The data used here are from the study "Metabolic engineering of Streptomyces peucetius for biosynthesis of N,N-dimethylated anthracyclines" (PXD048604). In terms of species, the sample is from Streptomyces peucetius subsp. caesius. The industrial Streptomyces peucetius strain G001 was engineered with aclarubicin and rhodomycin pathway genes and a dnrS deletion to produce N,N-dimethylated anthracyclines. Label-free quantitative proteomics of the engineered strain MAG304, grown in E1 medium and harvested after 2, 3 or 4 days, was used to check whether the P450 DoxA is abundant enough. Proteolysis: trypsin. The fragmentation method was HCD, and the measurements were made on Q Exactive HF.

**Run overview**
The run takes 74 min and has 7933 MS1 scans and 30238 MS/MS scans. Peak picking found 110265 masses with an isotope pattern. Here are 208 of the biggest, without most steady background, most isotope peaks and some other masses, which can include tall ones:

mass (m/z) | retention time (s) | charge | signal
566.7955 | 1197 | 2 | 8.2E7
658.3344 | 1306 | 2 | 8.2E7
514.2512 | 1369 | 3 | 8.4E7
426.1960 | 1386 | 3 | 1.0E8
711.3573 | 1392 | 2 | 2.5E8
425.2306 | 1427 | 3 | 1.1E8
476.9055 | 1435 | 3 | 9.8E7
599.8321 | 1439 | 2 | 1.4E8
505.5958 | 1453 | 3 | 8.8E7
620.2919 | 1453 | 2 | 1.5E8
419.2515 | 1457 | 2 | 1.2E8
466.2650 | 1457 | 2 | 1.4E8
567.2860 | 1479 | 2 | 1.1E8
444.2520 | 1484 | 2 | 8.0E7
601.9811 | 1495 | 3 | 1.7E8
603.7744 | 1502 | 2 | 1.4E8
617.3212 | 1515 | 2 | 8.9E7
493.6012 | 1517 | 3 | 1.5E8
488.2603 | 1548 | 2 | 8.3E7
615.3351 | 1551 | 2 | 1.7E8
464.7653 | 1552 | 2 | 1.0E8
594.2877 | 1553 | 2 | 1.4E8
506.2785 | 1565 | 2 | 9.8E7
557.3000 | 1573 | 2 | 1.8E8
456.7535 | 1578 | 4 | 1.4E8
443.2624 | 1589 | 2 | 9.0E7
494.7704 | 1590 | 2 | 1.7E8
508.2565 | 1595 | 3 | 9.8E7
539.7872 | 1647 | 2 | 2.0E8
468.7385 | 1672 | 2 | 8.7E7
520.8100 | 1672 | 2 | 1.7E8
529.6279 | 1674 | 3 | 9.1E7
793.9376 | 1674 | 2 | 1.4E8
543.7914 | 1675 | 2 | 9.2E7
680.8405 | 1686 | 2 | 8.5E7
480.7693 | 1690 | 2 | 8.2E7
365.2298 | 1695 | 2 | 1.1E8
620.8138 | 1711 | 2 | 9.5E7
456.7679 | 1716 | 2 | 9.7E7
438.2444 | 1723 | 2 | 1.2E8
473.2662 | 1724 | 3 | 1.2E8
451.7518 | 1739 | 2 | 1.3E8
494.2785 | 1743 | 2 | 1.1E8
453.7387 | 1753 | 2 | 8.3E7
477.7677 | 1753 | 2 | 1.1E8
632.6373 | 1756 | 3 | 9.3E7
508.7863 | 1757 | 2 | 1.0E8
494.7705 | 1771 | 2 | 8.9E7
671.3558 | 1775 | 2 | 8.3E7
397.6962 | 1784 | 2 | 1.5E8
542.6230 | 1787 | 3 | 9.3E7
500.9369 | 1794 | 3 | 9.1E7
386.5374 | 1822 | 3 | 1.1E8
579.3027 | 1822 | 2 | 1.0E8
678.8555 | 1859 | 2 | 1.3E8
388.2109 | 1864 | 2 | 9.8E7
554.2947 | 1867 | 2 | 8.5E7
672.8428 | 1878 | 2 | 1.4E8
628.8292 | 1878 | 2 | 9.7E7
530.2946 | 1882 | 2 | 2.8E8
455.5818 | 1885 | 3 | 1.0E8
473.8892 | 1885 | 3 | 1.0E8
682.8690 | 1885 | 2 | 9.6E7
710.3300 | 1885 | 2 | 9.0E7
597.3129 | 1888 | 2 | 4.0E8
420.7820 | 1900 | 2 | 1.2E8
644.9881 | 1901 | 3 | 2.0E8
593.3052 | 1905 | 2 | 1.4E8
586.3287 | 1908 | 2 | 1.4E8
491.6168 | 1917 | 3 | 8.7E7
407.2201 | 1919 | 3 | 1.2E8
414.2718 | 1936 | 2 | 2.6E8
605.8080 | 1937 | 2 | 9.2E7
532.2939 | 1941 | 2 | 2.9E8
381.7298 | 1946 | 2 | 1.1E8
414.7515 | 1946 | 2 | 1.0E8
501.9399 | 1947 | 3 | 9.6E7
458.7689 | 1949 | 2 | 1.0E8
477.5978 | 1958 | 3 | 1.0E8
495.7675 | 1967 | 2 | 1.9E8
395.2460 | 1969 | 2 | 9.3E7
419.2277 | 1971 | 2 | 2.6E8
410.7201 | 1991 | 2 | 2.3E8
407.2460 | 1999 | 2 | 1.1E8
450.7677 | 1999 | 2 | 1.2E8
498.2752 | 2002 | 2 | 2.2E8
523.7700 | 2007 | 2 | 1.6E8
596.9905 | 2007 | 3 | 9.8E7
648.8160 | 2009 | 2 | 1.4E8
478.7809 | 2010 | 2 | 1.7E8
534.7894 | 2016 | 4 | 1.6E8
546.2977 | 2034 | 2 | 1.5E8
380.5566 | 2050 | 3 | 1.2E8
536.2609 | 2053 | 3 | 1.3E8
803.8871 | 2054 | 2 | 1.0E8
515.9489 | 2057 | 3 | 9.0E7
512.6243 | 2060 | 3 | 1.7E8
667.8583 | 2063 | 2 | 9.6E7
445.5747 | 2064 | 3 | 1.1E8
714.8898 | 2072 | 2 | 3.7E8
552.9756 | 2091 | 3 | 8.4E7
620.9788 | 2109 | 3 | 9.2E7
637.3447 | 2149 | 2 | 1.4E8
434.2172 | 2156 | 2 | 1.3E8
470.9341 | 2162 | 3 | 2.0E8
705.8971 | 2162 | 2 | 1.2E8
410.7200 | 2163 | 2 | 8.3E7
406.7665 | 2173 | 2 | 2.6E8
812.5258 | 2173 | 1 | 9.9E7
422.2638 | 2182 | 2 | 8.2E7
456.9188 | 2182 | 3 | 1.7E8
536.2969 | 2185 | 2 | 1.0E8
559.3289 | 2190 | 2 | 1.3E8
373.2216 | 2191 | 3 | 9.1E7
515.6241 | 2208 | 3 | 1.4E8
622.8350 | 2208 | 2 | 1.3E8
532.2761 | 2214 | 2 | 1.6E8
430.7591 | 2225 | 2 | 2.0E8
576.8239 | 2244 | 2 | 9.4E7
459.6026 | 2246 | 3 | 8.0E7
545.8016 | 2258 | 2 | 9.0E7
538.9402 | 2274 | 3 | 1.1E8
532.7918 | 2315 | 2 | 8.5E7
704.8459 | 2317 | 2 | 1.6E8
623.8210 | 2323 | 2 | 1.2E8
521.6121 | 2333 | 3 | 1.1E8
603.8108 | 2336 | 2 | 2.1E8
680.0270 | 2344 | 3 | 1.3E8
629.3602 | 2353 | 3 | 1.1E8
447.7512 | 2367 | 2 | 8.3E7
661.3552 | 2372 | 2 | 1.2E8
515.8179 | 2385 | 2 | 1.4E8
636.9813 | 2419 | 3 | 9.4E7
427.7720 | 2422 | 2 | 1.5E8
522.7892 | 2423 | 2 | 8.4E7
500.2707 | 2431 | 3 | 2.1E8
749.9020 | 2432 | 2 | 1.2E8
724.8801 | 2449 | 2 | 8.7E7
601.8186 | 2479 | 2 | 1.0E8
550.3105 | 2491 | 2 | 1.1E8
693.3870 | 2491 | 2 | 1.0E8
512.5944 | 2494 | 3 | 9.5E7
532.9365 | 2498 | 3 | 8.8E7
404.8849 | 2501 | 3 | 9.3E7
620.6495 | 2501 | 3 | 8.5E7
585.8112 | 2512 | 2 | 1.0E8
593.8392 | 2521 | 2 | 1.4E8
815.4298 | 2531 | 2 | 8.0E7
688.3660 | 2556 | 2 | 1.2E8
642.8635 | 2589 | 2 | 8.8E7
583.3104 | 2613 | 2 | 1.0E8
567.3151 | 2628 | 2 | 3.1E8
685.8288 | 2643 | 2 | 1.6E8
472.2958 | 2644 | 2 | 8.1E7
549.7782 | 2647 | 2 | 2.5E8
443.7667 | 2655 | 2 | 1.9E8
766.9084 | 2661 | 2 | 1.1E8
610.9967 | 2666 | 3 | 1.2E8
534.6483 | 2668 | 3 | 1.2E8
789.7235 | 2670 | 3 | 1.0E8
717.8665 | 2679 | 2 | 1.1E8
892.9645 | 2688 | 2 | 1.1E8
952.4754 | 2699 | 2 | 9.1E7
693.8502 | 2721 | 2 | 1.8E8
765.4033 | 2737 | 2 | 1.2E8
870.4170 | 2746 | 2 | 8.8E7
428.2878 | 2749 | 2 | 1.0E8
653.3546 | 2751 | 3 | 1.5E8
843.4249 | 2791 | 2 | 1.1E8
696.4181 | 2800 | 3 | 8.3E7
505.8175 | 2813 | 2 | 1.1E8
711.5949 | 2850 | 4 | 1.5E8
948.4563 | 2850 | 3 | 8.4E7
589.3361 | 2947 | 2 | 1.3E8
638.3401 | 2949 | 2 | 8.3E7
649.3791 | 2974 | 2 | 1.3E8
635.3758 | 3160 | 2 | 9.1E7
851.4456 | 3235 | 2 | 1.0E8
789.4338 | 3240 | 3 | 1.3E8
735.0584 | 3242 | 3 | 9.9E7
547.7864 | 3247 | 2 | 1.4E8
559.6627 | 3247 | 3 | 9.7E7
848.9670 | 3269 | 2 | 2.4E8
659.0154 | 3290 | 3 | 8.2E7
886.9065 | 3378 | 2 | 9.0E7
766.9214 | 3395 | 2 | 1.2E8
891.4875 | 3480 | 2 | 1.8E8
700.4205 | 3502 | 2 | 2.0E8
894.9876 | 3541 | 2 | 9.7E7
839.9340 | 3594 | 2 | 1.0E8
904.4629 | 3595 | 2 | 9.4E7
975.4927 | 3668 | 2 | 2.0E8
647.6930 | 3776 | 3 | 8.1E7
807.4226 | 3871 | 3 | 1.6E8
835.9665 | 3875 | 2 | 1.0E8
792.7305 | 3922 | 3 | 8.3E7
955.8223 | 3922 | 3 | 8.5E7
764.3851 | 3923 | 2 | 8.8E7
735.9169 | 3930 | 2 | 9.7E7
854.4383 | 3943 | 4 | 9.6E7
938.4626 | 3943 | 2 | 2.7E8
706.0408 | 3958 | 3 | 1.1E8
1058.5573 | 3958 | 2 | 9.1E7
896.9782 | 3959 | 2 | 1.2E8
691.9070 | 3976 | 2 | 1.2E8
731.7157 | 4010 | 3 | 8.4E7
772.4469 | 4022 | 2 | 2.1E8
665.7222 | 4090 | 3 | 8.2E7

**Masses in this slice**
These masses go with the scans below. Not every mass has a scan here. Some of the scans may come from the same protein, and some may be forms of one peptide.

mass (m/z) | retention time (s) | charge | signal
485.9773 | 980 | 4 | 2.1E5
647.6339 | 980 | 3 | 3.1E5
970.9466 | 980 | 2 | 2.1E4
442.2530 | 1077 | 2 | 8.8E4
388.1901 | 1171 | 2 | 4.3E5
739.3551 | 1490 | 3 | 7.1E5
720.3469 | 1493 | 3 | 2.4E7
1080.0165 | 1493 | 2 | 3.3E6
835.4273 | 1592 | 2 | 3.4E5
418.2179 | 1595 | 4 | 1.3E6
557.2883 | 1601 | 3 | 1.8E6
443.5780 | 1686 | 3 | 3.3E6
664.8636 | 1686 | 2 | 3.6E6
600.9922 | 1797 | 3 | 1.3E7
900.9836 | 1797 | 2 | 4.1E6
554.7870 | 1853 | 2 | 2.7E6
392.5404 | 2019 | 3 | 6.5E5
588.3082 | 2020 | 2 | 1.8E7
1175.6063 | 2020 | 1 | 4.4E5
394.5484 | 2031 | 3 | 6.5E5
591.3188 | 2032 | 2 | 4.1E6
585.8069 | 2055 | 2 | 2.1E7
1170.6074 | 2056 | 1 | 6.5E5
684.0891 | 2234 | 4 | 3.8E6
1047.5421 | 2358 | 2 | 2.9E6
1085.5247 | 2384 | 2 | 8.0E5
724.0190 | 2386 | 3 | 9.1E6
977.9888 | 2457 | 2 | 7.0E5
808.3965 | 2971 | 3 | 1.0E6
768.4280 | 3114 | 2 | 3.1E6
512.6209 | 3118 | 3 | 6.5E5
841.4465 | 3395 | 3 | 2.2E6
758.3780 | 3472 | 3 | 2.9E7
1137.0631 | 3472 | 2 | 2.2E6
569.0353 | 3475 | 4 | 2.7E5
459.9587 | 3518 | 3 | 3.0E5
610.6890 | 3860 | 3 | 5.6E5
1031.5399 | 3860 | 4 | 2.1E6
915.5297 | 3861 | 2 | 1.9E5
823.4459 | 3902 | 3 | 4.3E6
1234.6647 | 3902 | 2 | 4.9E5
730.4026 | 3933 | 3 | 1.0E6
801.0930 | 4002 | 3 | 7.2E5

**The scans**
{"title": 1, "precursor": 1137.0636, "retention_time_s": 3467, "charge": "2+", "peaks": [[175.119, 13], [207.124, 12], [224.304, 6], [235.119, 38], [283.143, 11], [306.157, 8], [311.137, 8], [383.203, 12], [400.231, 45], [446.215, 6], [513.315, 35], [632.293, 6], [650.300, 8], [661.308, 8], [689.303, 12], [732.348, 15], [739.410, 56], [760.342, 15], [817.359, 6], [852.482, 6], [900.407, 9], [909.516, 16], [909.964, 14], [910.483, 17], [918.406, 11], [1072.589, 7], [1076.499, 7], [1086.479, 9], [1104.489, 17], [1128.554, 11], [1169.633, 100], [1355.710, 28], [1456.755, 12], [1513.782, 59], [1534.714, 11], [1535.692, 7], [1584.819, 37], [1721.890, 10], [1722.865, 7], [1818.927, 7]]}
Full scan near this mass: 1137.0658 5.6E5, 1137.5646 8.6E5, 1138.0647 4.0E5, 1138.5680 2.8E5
Peptide candidates:
1. FYGSPHAGTWPYGLPELPGAR [0.99]
Matched peaks: 175.12 is y1, 207.12 is int PH-CO, 235.12 is int PH, 283.14 is a2, 306.16 is int PHA, 311.14 is b2, 383.20 is y4-NH3, 400.23 is y4, 513.32 is y5, 661.31 is a6, 689.30 is b6, 732.35 is a7, 739.41 is y7, 760.34 is b7, 817.36 is b8, 900.41 is b9-H2O, 909.52 is y9, 909.96 is y17++, 918.41 is b9, 1072.59 is y10, 1076.50 is a10, 1086.48 is b10-H2O, 1104.49 is b10, 1128.55 is p-NH3++, 1169.63 is y11, 1355.71 is y12, 1456.76 is y13, 1513.78 is y14, 1534.71 is b14, 1584.82 is y15, 1721.89 is y16, 1818.93 is y17

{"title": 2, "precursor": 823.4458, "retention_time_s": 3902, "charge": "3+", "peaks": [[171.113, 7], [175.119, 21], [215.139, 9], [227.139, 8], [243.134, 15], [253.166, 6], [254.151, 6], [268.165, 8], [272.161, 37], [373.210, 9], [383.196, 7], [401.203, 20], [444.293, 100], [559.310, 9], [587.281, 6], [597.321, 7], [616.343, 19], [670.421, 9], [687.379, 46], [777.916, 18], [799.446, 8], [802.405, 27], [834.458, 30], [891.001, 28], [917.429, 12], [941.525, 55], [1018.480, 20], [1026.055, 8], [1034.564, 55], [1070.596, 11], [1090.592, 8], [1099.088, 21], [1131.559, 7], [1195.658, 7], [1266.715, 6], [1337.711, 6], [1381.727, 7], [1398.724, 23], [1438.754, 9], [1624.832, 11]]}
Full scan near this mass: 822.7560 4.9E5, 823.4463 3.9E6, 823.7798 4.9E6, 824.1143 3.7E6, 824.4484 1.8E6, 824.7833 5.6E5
Peptide candidates:
1. TGLEWTILRPGILTDDAGN(+0.98)GLVR [0.99]
Matched peaks: 171.11 is int GL, 175.12 is y1, 215.14 is int TI, 243.13 is int LE, 254.15 is b3-H2O, 268.17 is int PGI, 272.16 is b3, 373.21 is a4, 383.20 is b4-H2O, 401.20 is b4, 444.29 is y4, 587.28 is b5, 597.32 is int PGILTD, 616.34 is y6, 687.38 is y7, 777.92 is y15++, 802.41 is y8, 834.46 is y16++, 891.00 is y17++, 917.43 is y9, 941.53 is y18++, 1018.48 is y10, 1026.06 is y19-NH3++, 1034.56 is y19++, 1070.60 is b9, 1099.09 is y20++, 1131.56 is y11, 1398.72 is y14

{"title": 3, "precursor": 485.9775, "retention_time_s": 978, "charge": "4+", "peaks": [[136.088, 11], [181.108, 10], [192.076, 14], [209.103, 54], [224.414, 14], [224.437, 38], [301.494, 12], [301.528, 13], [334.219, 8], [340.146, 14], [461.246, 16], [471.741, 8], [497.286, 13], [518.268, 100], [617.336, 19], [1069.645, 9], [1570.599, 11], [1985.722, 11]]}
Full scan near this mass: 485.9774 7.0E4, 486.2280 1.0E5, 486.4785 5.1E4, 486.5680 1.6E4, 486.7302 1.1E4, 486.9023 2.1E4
Peptide candidates:
1. AHMEEDTGKSTHVGGATGR [0.90]
Matched peaks: 181.11 is a2, 209.10 is b2, 340.15 is b3, 461.25 is y5, 471.74 is y10++, 518.27 is y6, 617.34 is y7

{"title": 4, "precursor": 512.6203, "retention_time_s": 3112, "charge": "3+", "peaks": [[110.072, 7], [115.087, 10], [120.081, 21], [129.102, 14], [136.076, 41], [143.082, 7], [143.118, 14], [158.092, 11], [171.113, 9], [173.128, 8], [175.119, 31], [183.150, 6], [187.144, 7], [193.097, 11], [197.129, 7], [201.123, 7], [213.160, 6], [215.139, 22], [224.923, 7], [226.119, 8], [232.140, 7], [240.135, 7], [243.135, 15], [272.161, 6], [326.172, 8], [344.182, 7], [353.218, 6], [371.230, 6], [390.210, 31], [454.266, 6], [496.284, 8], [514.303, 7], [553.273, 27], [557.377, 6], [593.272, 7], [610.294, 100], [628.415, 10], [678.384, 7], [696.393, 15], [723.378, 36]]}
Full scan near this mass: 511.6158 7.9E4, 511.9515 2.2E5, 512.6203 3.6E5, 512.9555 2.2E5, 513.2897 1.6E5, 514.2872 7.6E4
Peptide candidates:
1. LETLGVTVIGYGTGR [0.99]
Matched peaks: 136.08 is Imm-Y, 143.12 is int LG-CO, 158.09 is y1-NH3, 171.11 is int LG, 173.13 is int VT-CO, 175.12 is y1, 201.12 is int VT, 213.16 is int VI, 215.14 is a2, 232.14 is y2, 243.14 is b2, 272.16 is int TLG, 326.17 is b3-H2O, 344.18 is b3, 371.23 is int TLGV, 390.21 is y4, 553.27 is y5, 593.27 is y6-NH3, 610.29 is y6, 696.39 is b7-H2O, 723.38 is y7

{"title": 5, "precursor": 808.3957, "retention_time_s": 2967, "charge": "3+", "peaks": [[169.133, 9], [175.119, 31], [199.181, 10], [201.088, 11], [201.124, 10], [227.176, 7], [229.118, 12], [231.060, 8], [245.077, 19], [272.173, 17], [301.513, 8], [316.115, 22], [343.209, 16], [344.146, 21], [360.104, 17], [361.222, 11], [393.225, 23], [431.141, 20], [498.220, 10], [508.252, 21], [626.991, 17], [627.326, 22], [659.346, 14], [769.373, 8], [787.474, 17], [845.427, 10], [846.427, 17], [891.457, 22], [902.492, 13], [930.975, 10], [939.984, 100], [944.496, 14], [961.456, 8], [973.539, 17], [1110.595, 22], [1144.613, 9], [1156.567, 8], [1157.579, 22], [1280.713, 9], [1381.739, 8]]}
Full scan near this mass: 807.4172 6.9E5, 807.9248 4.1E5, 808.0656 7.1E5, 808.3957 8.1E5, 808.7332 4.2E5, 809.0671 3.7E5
Peptide candidates:
1. LDDEAPPSSETGLHADALLESVR selected as M+1 [0.99]
Matched peaks: 175.12 is y1, 199.18 is int LL-CO, 201.09 is int EA, 201.12 is a2, 227.18 is int LL, 229.12 is b2, 231.06 is int DD, 245.08 is int DE, 316.12 is int DEA, 343.21 is y3-H2O, 344.15 is b3, 360.10 is int DDE, 361.22 is y3, 431.14 is int DDEA, 498.22 is int PPSSE, 787.47 is y7, 891.46 is y17++, 902.49 is y8, 930.98 is y18-H2O++, 939.98 is y18++, 973.54 is y9, 1110.60 is y10, 1280.71 is y12, 1381.74 is y13

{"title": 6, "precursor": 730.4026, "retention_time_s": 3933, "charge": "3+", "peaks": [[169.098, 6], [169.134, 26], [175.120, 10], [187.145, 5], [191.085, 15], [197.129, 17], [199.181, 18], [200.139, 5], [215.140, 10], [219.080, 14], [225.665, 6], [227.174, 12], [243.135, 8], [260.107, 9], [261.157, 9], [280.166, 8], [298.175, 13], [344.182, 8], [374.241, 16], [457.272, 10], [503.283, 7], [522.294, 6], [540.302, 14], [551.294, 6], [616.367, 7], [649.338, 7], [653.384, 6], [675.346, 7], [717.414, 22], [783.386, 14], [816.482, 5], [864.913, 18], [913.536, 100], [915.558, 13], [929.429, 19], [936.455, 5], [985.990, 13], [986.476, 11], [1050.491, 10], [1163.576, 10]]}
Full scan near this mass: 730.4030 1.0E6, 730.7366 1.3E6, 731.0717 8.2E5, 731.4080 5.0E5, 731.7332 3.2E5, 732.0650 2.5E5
Peptide candidates:
1. LIMQYASENIIPVTLELGGK [0.99]
Protein: Aldehyde dehydrogenase family protein (OGH68_24875, A0ABY6IBK7)
Matched peaks: 169.13 is int PV-CO, 187.15 is int TL-CO, 197.13 is int PV, 199.18 is a2, 215.14 is int TL, 227.17 is b2, 243.14 is int LE, 260.11 is int MQ, 261.16 is y3, 280.17 is int PVT-H2O, 298.18 is int PVT, 344.18 is int TLE, 374.24 is y4, 457.27 is y9++, 503.28 is y5, 540.30 is int PVTLE, 616.37 is y6, 649.34 is b5, 653.38 is int PVTLEL, 717.41 is y7, 816.48 is y8, 913.54 is y9, 936.46 is b8, 1050.49 is b9, 1163.58 is b10

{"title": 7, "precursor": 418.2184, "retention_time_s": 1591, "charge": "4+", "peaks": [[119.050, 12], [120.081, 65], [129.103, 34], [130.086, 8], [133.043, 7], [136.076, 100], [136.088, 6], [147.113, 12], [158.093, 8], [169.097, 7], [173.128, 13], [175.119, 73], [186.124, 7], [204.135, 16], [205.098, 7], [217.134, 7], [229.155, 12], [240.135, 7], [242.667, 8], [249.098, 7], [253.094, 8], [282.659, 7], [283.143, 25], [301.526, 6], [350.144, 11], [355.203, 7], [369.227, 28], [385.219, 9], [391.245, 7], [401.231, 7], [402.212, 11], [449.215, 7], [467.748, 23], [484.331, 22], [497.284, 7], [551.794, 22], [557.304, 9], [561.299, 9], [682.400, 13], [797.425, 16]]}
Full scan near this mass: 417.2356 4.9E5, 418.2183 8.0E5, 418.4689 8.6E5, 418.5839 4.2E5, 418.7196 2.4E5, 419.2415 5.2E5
Peptide candidates:
1. YFGSIPAHDGKQPPR [0.95]
Matched peaks: 120.08 is Imm-F, 136.08 is Imm-Y, 158.09 is y1-NH3, 169.10 is int PA, 175.12 is y1, 186.12 is int GK, 205.10 is int FG, 253.09 is int HD, 283.14 is a2, 369.23 is y3, 467.75 is y8++, 497.28 is y4, 551.79 is y10++, 682.40 is y6, 797.43 is y7

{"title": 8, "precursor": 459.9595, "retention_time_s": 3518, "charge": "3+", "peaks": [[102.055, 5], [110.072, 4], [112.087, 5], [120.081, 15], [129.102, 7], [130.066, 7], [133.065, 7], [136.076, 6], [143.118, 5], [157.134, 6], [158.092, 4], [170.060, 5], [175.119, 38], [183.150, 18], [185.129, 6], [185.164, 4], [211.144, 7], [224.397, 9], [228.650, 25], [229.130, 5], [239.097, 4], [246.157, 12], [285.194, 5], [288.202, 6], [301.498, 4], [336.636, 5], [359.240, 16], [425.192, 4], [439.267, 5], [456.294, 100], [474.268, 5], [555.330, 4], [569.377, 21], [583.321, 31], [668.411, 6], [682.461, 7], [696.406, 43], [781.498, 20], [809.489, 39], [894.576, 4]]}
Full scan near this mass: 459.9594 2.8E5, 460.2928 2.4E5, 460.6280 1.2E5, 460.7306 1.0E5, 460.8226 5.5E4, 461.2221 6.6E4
Peptide candidates:
1. RPSLELLLPIAR [0.85]
2. RPTLDLLIPLAR [0.10]
More than one sequence is compatible with the scan.
Protein: XRE family transcriptional regulator (OGH68_34450, A0ABY6IGC2)
Matched peaks, assuming the first: 102.06 is Imm-E, 112.09 is Imm-R-NH3, 157.13 is int IA-CO, 158.09 is y1-NH3, 175.12 is y1, 183.15 is int LP-CO, 185.13 is int IA, 211.14 is int LP, 228.65 is y4++, 229.13 is y2-NH3, 246.16 is y2, 285.19 is y5++, 359.24 is y3, 439.27 is y4-NH3, 456.29 is y4, 555.33 is a5, 569.38 is y5, 583.32 is b5, 668.41 is a6, 682.46 is y6, 696.41 is b6, 781.50 is a7, 809.49 is b7

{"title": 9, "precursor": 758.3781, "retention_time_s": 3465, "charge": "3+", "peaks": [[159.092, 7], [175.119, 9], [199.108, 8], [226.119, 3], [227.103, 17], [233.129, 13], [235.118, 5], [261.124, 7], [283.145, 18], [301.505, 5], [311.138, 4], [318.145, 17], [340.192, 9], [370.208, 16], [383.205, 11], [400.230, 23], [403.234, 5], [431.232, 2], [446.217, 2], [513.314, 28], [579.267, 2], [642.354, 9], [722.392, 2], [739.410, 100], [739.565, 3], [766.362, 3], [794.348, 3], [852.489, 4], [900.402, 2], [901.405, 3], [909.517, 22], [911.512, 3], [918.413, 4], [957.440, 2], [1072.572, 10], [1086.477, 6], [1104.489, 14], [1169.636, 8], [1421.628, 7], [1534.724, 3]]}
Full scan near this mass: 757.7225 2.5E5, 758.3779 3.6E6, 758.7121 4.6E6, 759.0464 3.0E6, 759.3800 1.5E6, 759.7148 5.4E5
Same neutral mass as scan 1, at another charge and at about the same time. Recurring here: that scan's b14, y1, y4, y5, y7, y9, y10 and y11.
Peptide candidates:
1. FYGSPHAGTWPYGLPELPGAR [0.99]
Matched peaks: 159.09 is Imm-W, 175.12 is y1, 199.11 is int PE-CO, 226.12 is int PGA, 227.10 is int PE, 233.13 is int PY-CO, 235.12 is int PH, 261.12 is int PY, 283.15 is a2, 311.14 is b2, 318.15 is int PYG, 370.21 is y7++, 383.21 is y4-NH3, 400.23 is y4, 431.23 is int PYGL, 513.31 is y5, 642.35 is y6, 722.39 is y7-NH3, 739.41 is y7, 852.49 is y8, 900.40 is b9-H2O, 901.41 is b9-H2O iso1, 909.52 is y9, 918.41 is b9, 1072.57 is y10, 1086.48 is b10-H2O, 1104.49 is b10, 1169.64 is y11, 1421.63 is b13, 1534.72 is b14

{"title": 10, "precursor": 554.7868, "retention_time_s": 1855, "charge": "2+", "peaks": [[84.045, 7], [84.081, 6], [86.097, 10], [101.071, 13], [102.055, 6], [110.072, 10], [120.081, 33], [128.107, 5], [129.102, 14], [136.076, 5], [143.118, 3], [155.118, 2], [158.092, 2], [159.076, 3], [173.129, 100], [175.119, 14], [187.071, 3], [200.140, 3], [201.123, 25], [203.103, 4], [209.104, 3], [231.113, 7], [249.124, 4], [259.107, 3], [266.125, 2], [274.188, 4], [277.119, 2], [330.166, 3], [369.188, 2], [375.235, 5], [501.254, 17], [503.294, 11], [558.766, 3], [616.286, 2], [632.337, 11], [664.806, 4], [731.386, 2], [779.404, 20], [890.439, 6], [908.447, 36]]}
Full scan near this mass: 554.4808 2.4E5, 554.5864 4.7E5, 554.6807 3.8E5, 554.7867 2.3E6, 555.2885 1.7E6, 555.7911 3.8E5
Peptide candidates:
1. TVEFEQTVR [0.99]
Matched peaks: 84.05 is Imm-E-H2O, 101.07 is Imm-Q, 102.06 is Imm-E, 120.08 is Imm-F, 158.09 is y1-NH3, 173.13 is a2, 175.12 is y1, 201.12 is b2, 249.12 is int EF-CO, 259.11 is int EF-H2O, 274.19 is y2, 277.12 is int EF, 330.17 is b3, 375.24 is y3, 503.29 is y4, 632.34 is y5, 779.40 is y6, 890.44 is y7-H2O, 908.45 is y7

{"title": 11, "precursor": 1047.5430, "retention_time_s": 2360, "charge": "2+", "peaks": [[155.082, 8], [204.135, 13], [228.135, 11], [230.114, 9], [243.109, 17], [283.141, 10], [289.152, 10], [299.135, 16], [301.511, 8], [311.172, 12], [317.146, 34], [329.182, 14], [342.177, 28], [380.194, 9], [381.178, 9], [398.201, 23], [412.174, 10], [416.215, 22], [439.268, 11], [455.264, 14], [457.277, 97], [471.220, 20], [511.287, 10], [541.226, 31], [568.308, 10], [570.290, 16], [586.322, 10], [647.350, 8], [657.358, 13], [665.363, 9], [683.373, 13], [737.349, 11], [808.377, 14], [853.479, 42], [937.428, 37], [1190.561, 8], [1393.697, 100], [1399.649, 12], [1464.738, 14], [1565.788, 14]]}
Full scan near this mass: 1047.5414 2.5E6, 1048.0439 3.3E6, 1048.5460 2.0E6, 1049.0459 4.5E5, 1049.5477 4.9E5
Peptide candidates:
1. STGAVLTAPGGAEEPVGEPGVAK [0.90]
Protein: Amino acid ABC transporter permease (OGH68_27315, A0ABY6ICS2)
Matched peaks: 228.14 is int GAV, 230.11 is int TGA, 283.14 is int APGG, 289.15 is a4, 299.14 is b4-H2O, 317.15 is b4, 329.18 is int TGAV, 398.20 is b5-H2O, 416.22 is b5, 511.29 is b6-H2O, 541.23 is int PGGAEE, 657.36 is y7, 683.37 is b8-H2O, 853.48 is y9, 1393.70 is y15, 1464.74 is y16, 1565.79 is y17

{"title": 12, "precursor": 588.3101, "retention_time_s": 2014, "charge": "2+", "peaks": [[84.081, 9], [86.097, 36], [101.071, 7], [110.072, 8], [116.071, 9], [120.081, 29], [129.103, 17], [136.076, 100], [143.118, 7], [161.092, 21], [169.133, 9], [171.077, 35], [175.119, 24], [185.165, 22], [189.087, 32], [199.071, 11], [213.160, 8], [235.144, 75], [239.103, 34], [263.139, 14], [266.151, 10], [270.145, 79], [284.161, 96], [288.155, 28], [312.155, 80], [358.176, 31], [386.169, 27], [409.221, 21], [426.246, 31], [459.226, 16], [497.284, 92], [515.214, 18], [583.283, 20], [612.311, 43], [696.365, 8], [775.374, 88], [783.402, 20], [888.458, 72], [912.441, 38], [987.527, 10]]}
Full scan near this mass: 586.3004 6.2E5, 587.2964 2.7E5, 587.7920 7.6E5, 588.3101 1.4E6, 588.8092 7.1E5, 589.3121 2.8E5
Peptide candidates:
1. TSVLYDAPGPR [0.99]
Protein: Amino acid ABC transporter permease (OGH68_27315, A0ABY6ICS2)
Matched peaks: 86.10 is Imm-L/I, 136.08 is Imm-Y, 161.09 is a2, 171.08 is b2-H2O, 175.12 is y1, 185.17 is int VL-CO, 189.09 is b2, 213.16 is int VL, 270.15 is b3-H2O, 288.16 is b3, 409.22 is y4-NH3, 426.25 is y4, 497.28 is y5, 612.31 is y6, 775.37 is y7, 888.46 is y8, 987.53 is y9

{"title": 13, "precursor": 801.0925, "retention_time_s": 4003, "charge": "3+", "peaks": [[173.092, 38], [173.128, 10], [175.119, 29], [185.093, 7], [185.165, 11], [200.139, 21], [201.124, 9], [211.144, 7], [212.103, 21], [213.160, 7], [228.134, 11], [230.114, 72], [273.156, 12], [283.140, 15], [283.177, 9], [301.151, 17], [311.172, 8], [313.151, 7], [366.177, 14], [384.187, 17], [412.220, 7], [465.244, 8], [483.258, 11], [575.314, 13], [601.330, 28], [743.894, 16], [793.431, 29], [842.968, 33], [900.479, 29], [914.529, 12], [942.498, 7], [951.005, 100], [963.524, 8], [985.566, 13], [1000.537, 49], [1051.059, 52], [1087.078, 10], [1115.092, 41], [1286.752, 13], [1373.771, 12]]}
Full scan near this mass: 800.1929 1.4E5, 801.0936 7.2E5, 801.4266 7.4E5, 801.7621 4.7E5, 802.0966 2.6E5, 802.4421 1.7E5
Peptide candidates:
1. TAGATVTDVVAVDLERVESAIER [0.99]
Matched peaks: 173.09 is b2, 173.13 is int TV-CO, 175.12 is y1, 201.12 is int TV, 212.10 is b3-H2O, 230.11 is b3, 273.16 is a4, 283.14 is b4-H2O, 301.15 is b4, 384.19 is b5-H2O, 483.26 is b6-H2O, 575.31 is y5, 601.33 is y10++, 743.89 is y13++, 793.43 is y14++, 842.97 is y15++, 900.48 is y16++, 942.50 is y8-NH3, 951.01 is y17++, 1000.54 is y18++, 1051.06 is y19++, 1115.09 is y21++

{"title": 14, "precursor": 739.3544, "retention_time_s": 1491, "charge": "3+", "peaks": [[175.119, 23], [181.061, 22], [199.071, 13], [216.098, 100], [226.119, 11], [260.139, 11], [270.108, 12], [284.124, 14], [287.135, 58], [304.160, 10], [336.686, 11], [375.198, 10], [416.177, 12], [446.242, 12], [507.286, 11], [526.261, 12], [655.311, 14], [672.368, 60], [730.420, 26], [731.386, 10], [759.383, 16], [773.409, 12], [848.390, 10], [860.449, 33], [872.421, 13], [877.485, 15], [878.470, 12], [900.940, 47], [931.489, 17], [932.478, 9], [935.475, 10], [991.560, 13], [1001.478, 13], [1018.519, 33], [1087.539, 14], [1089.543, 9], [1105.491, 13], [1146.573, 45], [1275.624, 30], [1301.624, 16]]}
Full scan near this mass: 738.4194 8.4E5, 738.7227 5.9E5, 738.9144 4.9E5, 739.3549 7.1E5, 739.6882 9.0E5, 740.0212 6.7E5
Peptide candidates:
1. SQAEPADGK(+57.02)EGASASTPSLAER [0.70]
Matched peaks: 175.12 is y1, 199.07 is b2-NH3, 216.10 is b2, 270.11 is b3-NH3, 284.12 is int PAD, 287.14 is b3, 304.16 is y2, 336.69 is y6++, 375.20 is y3, 416.18 is b4, 526.26 is int PADGK(+57.02), 672.37 is y6, 759.38 is y15++, 773.41 is y7, 860.45 is y8, 900.94 is y18++, 931.49 is y9, 1001.48 is y10-NH3, 1018.52 is y10, 1089.54 is y11, 1146.57 is y12, 1275.62 is y13

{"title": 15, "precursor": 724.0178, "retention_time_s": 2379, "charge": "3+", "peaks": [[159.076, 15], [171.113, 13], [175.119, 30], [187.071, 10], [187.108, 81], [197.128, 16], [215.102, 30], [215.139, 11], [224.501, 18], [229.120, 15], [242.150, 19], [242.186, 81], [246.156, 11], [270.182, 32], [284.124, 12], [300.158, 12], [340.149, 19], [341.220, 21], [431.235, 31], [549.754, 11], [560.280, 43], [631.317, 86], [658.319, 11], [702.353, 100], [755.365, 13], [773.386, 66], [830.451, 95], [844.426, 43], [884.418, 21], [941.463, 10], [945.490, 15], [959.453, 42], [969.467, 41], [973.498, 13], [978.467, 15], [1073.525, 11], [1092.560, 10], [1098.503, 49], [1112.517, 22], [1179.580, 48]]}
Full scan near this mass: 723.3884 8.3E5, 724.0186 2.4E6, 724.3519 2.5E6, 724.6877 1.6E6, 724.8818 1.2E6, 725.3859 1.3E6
Peptide candidates:
1. DVSAERDPVEIDAAAAENAAR [0.99]
Matched peaks: 159.08 is int SA, 175.12 is y1, 187.07 is int DA, 187.11 is a2, 197.13 is int PV, 215.10 is b2, 229.12 is int VE, 246.16 is y2, 284.12 is b3-H2O, 431.24 is y4, 549.75 is b10++, 560.28 is y5, 631.32 is y6, 658.32 is b6, 702.35 is y7, 755.37 is y8-H2O, 773.39 is y8, 844.43 is y9, 941.46 is a9, 959.45 is y10, 969.47 is b9, 978.47 is y19++, 1098.50 is b10

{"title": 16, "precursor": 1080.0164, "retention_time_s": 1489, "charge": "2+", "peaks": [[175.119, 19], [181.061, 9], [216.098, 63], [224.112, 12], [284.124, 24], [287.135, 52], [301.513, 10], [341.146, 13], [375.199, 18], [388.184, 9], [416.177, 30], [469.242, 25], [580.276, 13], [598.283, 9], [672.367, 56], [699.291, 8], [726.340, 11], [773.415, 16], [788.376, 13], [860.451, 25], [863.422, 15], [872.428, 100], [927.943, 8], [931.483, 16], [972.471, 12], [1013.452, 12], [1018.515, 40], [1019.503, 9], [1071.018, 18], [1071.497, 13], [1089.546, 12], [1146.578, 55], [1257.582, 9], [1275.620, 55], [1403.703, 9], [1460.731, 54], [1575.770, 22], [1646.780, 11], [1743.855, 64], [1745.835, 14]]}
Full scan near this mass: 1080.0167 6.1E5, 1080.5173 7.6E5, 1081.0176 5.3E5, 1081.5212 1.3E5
Peptide candidates:
1. SQAEPADGKEGASASTPSLAER [0.99]
Matched peaks: 175.12 is y1, 216.10 is b2, 284.12 is int PAD, 287.14 is b3, 341.15 is int PADG, 375.20 is y3, 388.18 is a4, 416.18 is b4, 469.24 is int PADGK, 598.28 is int PADGKE, 672.37 is y6, 699.29 is b7, 773.42 is y7, 788.38 is y16++, 860.45 is y8, 863.42 is y18-H2O++, 872.43 is y18++, 927.94 is y19-H2O++, 931.48 is y9, 972.47 is y20++, 1013.45 is b10, 1018.52 is y10, 1071.02 is p-H2O++, 1071.50 is p-NH3++, 1089.55 is y11, 1146.58 is y12, 1275.62 is y13, 1403.70 is y14, 1460.73 is y15, 1575.77 is y16, 1646.78 is y17, 1743.86 is y18

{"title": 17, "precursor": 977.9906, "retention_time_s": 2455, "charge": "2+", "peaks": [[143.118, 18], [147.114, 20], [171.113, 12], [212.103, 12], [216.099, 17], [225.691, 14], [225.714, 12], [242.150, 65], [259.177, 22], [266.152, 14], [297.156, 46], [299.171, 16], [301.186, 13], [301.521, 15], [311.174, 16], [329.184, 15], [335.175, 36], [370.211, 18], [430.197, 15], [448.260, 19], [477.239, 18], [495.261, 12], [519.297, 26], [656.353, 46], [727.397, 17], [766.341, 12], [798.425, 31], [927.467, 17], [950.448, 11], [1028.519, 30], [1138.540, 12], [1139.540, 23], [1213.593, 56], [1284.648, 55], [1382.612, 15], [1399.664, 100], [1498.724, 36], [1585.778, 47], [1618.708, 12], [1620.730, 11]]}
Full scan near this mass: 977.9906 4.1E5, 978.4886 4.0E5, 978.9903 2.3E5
Peptide candidates:
1. AGIQSVDAGQTEAAHALGMK [0.99]
Matched peaks: 143.12 is int GI-CO, 147.11 is y1, 171.11 is int GI, 216.10 is int QS, 242.15 is b3, 299.17 is int GIQ, 311.17 is int IQS-H2O, 329.18 is int IQS, 335.18 is y3, 370.21 is b4, 430.20 is int QSVD, 448.26 is y4, 519.30 is y5, 656.35 is y6, 727.40 is y7, 798.43 is y8, 927.47 is b10, 1028.52 is b11, 1139.54 is b12-H2O, 1213.59 is y12, 1284.65 is y13, 1382.61 is y14-NH3, 1399.66 is y14, 1498.72 is y15, 1585.78 is y16

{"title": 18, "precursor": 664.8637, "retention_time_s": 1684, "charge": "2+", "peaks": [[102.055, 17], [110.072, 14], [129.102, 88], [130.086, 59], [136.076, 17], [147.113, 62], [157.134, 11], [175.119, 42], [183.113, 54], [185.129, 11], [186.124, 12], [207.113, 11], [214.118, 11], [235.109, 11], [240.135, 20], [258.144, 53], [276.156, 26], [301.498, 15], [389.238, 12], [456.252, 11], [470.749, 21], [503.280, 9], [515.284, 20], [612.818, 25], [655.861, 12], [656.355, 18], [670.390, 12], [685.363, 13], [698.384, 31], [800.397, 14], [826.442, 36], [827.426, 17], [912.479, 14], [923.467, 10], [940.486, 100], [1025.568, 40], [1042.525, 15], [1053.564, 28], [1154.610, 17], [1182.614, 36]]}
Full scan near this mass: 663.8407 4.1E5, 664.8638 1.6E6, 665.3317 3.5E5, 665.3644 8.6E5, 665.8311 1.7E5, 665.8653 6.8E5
Peptide candidates:
1. IADRIEQNLEK [0.99]
Protein: Aldehyde dehydrogenase family protein (OGH68_24875, A0ABY6IBK7)
Matched peaks: 102.06 is Imm-E, 129.10 is y1-H2O, 130.09 is y1-NH3, 147.11 is y1, 157.13 is a2, 185.13 is b2, 258.14 is y2-H2O, 276.16 is y2, 389.24 is y3, 456.25 is b4, 470.75 is b8++, 503.28 is y4, 515.28 is y8++, 655.86 is p-H2O++, 656.36 is p-NH3++, 670.39 is a6, 698.38 is b6, 826.44 is b7, 923.47 is b8-NH3, 940.49 is b8, 1025.57 is a9, 1053.56 is b9, 1154.61 is a10, 1182.61 is b10

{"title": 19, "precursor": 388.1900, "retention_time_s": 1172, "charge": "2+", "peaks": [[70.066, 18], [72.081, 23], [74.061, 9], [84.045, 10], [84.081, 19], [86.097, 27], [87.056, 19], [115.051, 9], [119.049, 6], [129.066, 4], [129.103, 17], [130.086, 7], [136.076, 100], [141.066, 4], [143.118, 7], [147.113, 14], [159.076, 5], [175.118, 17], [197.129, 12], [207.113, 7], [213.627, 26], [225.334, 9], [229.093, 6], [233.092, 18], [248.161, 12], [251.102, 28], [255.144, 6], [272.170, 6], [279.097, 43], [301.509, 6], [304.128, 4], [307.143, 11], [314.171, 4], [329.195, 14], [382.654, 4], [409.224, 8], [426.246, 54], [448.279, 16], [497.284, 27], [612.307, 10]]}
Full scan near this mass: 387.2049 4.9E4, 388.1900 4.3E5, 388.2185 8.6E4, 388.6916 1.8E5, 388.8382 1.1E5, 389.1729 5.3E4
Compared with scan 12, this peptide measures about 400.24 Da lighter. The peaks in common include scan 12's y1, y4, y5 and y6.
Peptide candidates:
1. YDAPGPR [0.99]
Protein: Amino acid ABC transporter permease (OGH68_27315, A0ABY6ICS2)
Matched peaks: 70.07 is Imm-P, 136.08 is Imm-Y, 175.12 is y1, 213.63 is y4++, 251.10 is a2, 255.14 is y2-NH3, 272.17 is y2, 279.10 is b2, 329.20 is y3, 409.22 is y4-NH3, 426.25 is y4, 497.28 is y5, 612.31 is y6

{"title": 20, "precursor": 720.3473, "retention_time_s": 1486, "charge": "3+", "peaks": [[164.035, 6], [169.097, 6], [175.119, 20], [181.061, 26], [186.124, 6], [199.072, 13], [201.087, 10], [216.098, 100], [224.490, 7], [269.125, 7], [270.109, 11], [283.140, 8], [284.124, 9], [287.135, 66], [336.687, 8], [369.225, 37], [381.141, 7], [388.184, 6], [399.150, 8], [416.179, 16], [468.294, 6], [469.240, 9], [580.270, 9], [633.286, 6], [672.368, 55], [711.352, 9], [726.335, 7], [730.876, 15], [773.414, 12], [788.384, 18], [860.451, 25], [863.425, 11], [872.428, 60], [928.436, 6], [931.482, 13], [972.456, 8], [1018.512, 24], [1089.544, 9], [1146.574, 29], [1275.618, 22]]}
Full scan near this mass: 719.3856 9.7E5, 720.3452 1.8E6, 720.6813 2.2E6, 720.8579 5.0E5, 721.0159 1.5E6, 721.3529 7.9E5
Same neutral mass as scan 16, at another charge and at about the same time. The peaks in common include scan 16's y8, y9, y10, y11, y12, y13, y16++ and y18++.
Peptide candidates:
1. SQAEPADGKEGASASTPSLAER [0.99]
Matched peaks: 169.10 is int PA, 175.12 is y1, 186.12 is int GK, 199.07 is b2-NH3, 201.09 is int AE, 216.10 is b2, 269.13 is b3-H2O, 270.11 is b3-NH3, 284.12 is int PAD, 287.14 is b3, 336.69 is y6++, 388.18 is a4, 399.15 is b4-NH3, 416.18 is b4, 469.24 is int PADGK, 672.37 is y6, 730.88 is y15++, 773.41 is y7, 788.38 is y16++, 860.45 is y8, 863.43 is y18-H2O++, 872.43 is y18++, 928.44 is b20++, 931.48 is y9, 1018.51 is y10, 1089.54 is y11, 1146.57 is y12, 1275.62 is y13

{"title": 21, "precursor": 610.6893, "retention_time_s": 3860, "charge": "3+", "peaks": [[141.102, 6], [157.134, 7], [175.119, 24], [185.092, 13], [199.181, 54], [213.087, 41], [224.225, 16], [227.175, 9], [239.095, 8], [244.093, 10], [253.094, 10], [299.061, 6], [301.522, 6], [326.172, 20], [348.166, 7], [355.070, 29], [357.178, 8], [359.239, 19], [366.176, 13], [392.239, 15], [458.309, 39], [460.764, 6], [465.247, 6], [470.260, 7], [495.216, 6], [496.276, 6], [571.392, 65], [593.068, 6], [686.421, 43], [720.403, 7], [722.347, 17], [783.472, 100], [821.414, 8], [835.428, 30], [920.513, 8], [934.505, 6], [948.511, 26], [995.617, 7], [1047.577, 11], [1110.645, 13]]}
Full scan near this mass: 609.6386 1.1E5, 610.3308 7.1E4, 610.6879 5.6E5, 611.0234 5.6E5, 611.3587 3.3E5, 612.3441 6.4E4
Peptide candidates:
1. LINELHDLVPDIVAIR [0.99]
Matched peaks: 175.12 is y1, 185.09 is int PD-CO, 199.18 is a2, 213.09 is int PD, 227.18 is b2, 244.09 is int NE, 253.09 is int HD, 326.17 is int PDI, 357.18 is int INE, 359.24 is y3, 366.18 is int LHD, 392.24 is y7++, 458.31 is y4, 465.25 is int HDLV, 470.26 is b4, 495.22 is int ELHD, 496.28 is int PDIVA, 571.39 is y5, 686.42 is y6, 720.40 is b6, 783.47 is y7, 835.43 is b7, 920.51 is a8, 948.51 is b8, 995.62 is y9, 1047.58 is b9, 1110.65 is y10

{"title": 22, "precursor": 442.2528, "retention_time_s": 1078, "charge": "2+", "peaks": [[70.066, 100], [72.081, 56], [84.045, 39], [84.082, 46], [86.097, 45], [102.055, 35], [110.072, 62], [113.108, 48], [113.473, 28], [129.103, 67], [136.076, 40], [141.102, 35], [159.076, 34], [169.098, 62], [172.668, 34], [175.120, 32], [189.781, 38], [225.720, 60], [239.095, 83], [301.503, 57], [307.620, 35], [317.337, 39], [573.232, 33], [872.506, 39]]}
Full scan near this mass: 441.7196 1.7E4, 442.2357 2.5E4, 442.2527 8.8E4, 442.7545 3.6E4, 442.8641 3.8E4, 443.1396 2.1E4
Peptide candidates: unidentified

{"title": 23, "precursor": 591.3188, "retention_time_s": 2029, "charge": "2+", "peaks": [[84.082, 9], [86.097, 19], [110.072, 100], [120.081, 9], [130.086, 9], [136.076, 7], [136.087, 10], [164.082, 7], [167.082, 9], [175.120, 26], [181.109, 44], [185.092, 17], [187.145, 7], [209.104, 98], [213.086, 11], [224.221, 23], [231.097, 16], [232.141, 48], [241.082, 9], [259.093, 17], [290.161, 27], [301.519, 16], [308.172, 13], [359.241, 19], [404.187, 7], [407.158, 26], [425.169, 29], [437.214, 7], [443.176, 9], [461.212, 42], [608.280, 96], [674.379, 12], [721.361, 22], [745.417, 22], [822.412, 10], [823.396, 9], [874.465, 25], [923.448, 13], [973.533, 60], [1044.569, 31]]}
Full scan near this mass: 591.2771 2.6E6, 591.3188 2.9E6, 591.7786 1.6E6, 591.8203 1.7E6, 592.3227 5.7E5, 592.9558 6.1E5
Peptide candidates:
1. HAVEALSDALR [0.99]
Matched peaks: 86.10 is Imm-L/I, 110.07 is Imm-H, 175.12 is y1, 181.11 is a2, 209.10 is b2, 290.16 is b3-H2O, 308.17 is b3, 359.24 is y3, 437.21 is b4, 674.38 is y6, 745.42 is y7, 823.40 is b8, 874.47 is y8, 973.53 is y9, 1044.57 is y10
Further peaks fit a co-eluting peptide: EETTIFGGDGR (2+), giving 232.14 is y2, 259.09 is b2, 404.19 is y4, 461.21 is y5, 608.28 is y6, 721.36 is y7, 822.41 is y8

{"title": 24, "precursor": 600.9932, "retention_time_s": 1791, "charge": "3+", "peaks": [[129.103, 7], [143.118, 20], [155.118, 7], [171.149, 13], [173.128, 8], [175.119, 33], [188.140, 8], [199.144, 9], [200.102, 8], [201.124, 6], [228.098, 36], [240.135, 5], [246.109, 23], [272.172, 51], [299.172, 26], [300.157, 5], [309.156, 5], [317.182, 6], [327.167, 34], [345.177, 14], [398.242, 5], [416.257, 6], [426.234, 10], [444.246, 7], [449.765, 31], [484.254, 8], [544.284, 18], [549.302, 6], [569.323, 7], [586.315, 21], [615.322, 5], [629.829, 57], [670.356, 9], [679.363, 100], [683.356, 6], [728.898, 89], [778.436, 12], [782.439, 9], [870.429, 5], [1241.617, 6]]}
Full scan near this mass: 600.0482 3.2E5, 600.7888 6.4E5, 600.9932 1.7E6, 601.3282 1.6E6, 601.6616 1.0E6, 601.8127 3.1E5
Peptide candidates:
1. SGTVVVSGTDVVRPSGQR [0.90]
Matched peaks: 171.15 is int VV-CO, 173.13 is int TV-CO, 175.12 is y1, 199.14 is int VV, 201.12 is int TV, 228.10 is b3-H2O, 246.11 is b3, 317.18 is a4, 327.17 is b4-H2O, 345.18 is b4, 426.23 is b5-H2O, 444.25 is b5, 449.77 is y8++, 544.28 is y5, 586.32 is y11++, 629.83 is y12++, 670.36 is y13-H2O++, 679.36 is y13++, 683.36 is y6-NH3, 728.90 is y14++, 778.44 is y15++, 1241.62 is y12-NH3

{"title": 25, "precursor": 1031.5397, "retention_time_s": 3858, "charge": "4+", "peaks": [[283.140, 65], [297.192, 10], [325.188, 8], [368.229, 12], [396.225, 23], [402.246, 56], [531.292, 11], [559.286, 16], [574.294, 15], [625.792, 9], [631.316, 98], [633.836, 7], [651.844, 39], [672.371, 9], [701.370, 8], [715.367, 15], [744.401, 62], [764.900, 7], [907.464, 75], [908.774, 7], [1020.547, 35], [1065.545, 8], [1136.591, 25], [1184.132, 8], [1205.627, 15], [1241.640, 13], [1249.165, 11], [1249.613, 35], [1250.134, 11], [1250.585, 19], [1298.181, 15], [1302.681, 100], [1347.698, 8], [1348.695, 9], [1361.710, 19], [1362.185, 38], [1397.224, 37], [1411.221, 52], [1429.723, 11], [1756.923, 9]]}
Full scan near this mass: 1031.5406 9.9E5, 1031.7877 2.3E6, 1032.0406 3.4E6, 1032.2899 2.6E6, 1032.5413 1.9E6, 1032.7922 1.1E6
Peptide candidates:
1. VPIGRPISNATC(+57.02)YVLDDMLRPQPAGVPGQLYIGGDGVAR [0.90]
Matched peaks: 283.14 is int PGQ, 325.19 is int PAGV, 396.23 is int PGQL, 402.25 is y4, 559.29 is int PGQLY, 574.29 is y6, 631.32 is y7, 633.84 is b12++, 651.84 is y13++, 672.37 is int PGQLYI, 715.37 is b13++, 744.40 is y8, 764.90 is b14++, 907.46 is y9, 1020.55 is y10, 1136.59 is b20++, 1205.63 is y12, 1241.64 is y24++, 1298.18 is y25++, 1302.68 is y13, 1347.70 is y26++, 1411.22 is b26++, 1429.72 is b13, 1756.92 is b16

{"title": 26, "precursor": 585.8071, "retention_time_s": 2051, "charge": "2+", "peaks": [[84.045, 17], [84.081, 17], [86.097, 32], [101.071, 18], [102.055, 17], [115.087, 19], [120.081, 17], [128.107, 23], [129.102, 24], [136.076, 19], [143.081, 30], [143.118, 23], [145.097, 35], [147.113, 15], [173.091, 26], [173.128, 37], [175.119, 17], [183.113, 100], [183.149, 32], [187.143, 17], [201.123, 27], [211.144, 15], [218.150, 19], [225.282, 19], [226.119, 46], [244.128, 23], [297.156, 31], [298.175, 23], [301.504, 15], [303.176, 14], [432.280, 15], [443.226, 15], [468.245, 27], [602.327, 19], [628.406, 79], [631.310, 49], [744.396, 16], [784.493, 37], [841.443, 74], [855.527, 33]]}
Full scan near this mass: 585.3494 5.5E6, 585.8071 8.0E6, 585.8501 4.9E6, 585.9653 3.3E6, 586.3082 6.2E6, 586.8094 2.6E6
Peptide candidates:
1. VTEPIYSYAK [0.99]
Matched peaks: 84.05 is Imm-E-H2O, 84.08 is Imm-K-NH3, 86.10 is Imm-L/I, 102.06 is Imm-E, 129.10 is y1-H2O, 136.08 is Imm-Y, 147.11 is y1, 173.13 is a2, 183.11 is b2-H2O, 201.12 is b2, 218.15 is y2, 468.25 is y4, 631.31 is y5, 744.40 is y6, 841.44 is y7
Further peaks fit a co-eluting peptide: AATAAGVPVTIAK (2+), giving 143.08 is b2, 244.13 is b3, 432.28 is y4, 443.23 is b6, 628.41 is y6, 784.49 is y8, 855.53 is y9

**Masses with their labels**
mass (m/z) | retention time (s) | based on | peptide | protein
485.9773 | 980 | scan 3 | AHMEEDTGKSTHVGGATGR | -
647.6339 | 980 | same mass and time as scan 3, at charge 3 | AHMEEDTGKSTHVGGATGR | -
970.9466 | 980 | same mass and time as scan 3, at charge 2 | AHMEEDTGKSTHVGGATGR | -
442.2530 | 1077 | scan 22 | unassigned | -
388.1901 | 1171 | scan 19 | YDAPGPR | Amino acid ABC transporter permease (A0ABY6ICS2)
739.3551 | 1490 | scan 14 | SQAEPADGK(+57.02)EGASASTPSLAER (uncertain) | -
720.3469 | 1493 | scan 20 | SQAEPADGKEGASASTPSLAER | -
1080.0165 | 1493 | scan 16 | SQAEPADGKEGASASTPSLAER | -
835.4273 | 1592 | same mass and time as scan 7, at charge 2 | YFGSIPAHDGKQPPR | -
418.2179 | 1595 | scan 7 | YFGSIPAHDGKQPPR | -
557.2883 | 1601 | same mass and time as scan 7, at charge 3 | YFGSIPAHDGKQPPR | -
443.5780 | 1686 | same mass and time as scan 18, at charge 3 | IADRIEQNLEK | Aldehyde dehydrogenase family protein (A0ABY6IBK7)
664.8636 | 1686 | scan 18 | IADRIEQNLEK | Aldehyde dehydrogenase family protein (A0ABY6IBK7)
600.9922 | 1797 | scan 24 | SGTVVVSGTDVVRPSGQR | -
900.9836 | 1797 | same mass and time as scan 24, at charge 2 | SGTVVVSGTDVVRPSGQR | -
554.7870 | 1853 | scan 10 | TVEFEQTVR | -
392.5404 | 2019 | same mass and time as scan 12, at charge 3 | TSVLYDAPGPR | Amino acid ABC transporter permease (A0ABY6ICS2)
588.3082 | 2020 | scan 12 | TSVLYDAPGPR | Amino acid ABC transporter permease (A0ABY6ICS2)
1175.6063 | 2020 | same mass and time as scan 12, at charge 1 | TSVLYDAPGPR | Amino acid ABC transporter permease (A0ABY6ICS2)
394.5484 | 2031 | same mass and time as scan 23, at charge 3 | HAVEALSDALR | -
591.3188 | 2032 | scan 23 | HAVEALSDALR | -
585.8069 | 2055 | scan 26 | VTEPIYSYAK | -
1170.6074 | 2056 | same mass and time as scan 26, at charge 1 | VTEPIYSYAK | -
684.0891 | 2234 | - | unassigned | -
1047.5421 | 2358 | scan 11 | STGAVLTAPGGAEEPVGEPGVAK | Amino acid ABC transporter permease (A0ABY6ICS2)
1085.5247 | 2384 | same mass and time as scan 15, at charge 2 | DVSAERDPVEIDAAAAENAAR | -
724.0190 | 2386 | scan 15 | DVSAERDPVEIDAAAAENAAR | -
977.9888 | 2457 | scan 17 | AGIQSVDAGQTEAAHALGMK | -
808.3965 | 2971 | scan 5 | LDDEAPPSSETGLHADALLESVR selected as M+1 | -
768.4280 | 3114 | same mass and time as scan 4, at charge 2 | LETLGVTVIGYGTGR | -
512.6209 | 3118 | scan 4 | LETLGVTVIGYGTGR | -
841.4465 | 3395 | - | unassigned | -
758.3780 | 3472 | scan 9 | FYGSPHAGTWPYGLPELPGAR | -
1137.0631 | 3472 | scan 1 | FYGSPHAGTWPYGLPELPGAR | -
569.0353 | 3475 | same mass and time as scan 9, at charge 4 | FYGSPHAGTWPYGLPELPGAR | -
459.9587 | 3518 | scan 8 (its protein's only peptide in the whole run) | RPSLELLLPIAR | XRE family transcriptional regulator (A0ABY6IGC2) (rests on one peptide)
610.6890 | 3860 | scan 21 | LINELHDLVPDIVAIR | -
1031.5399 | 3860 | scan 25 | VPIGRPISNATC(+57.02)YVLDDMLRPQPAGVPGQLYIGGDGVAR | -
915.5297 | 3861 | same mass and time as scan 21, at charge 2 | LINELHDLVPDIVAIR | -
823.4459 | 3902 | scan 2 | TGLEWTILRPGILTDDAGN(+0.98)GLVR | -
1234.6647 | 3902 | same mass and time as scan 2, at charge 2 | TGLEWTILRPGILTDDAGN(+0.98)GLVR | -
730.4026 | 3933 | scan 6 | LIMQYASENIIPVTLELGGK | Aldehyde dehydrogenase family protein (A0ABY6IBK7)
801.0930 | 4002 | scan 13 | TAGATVTDVVAVDLERVESAIER | -

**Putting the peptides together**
- Scans 6 and 18: 2 peptides of Aldehyde dehydrogenase family protein (OGH68_24875, A0ABY6IBK7). These scans cover residues 87-97 and 247-266 of its 505 residues.
- Scans 11, 12 and 19: 3 peptides of Amino acid ABC transporter permease (OGH68_27315, A0ABY6ICS2). These scans cover residues 2-12 and 272-294 of its 301 residues.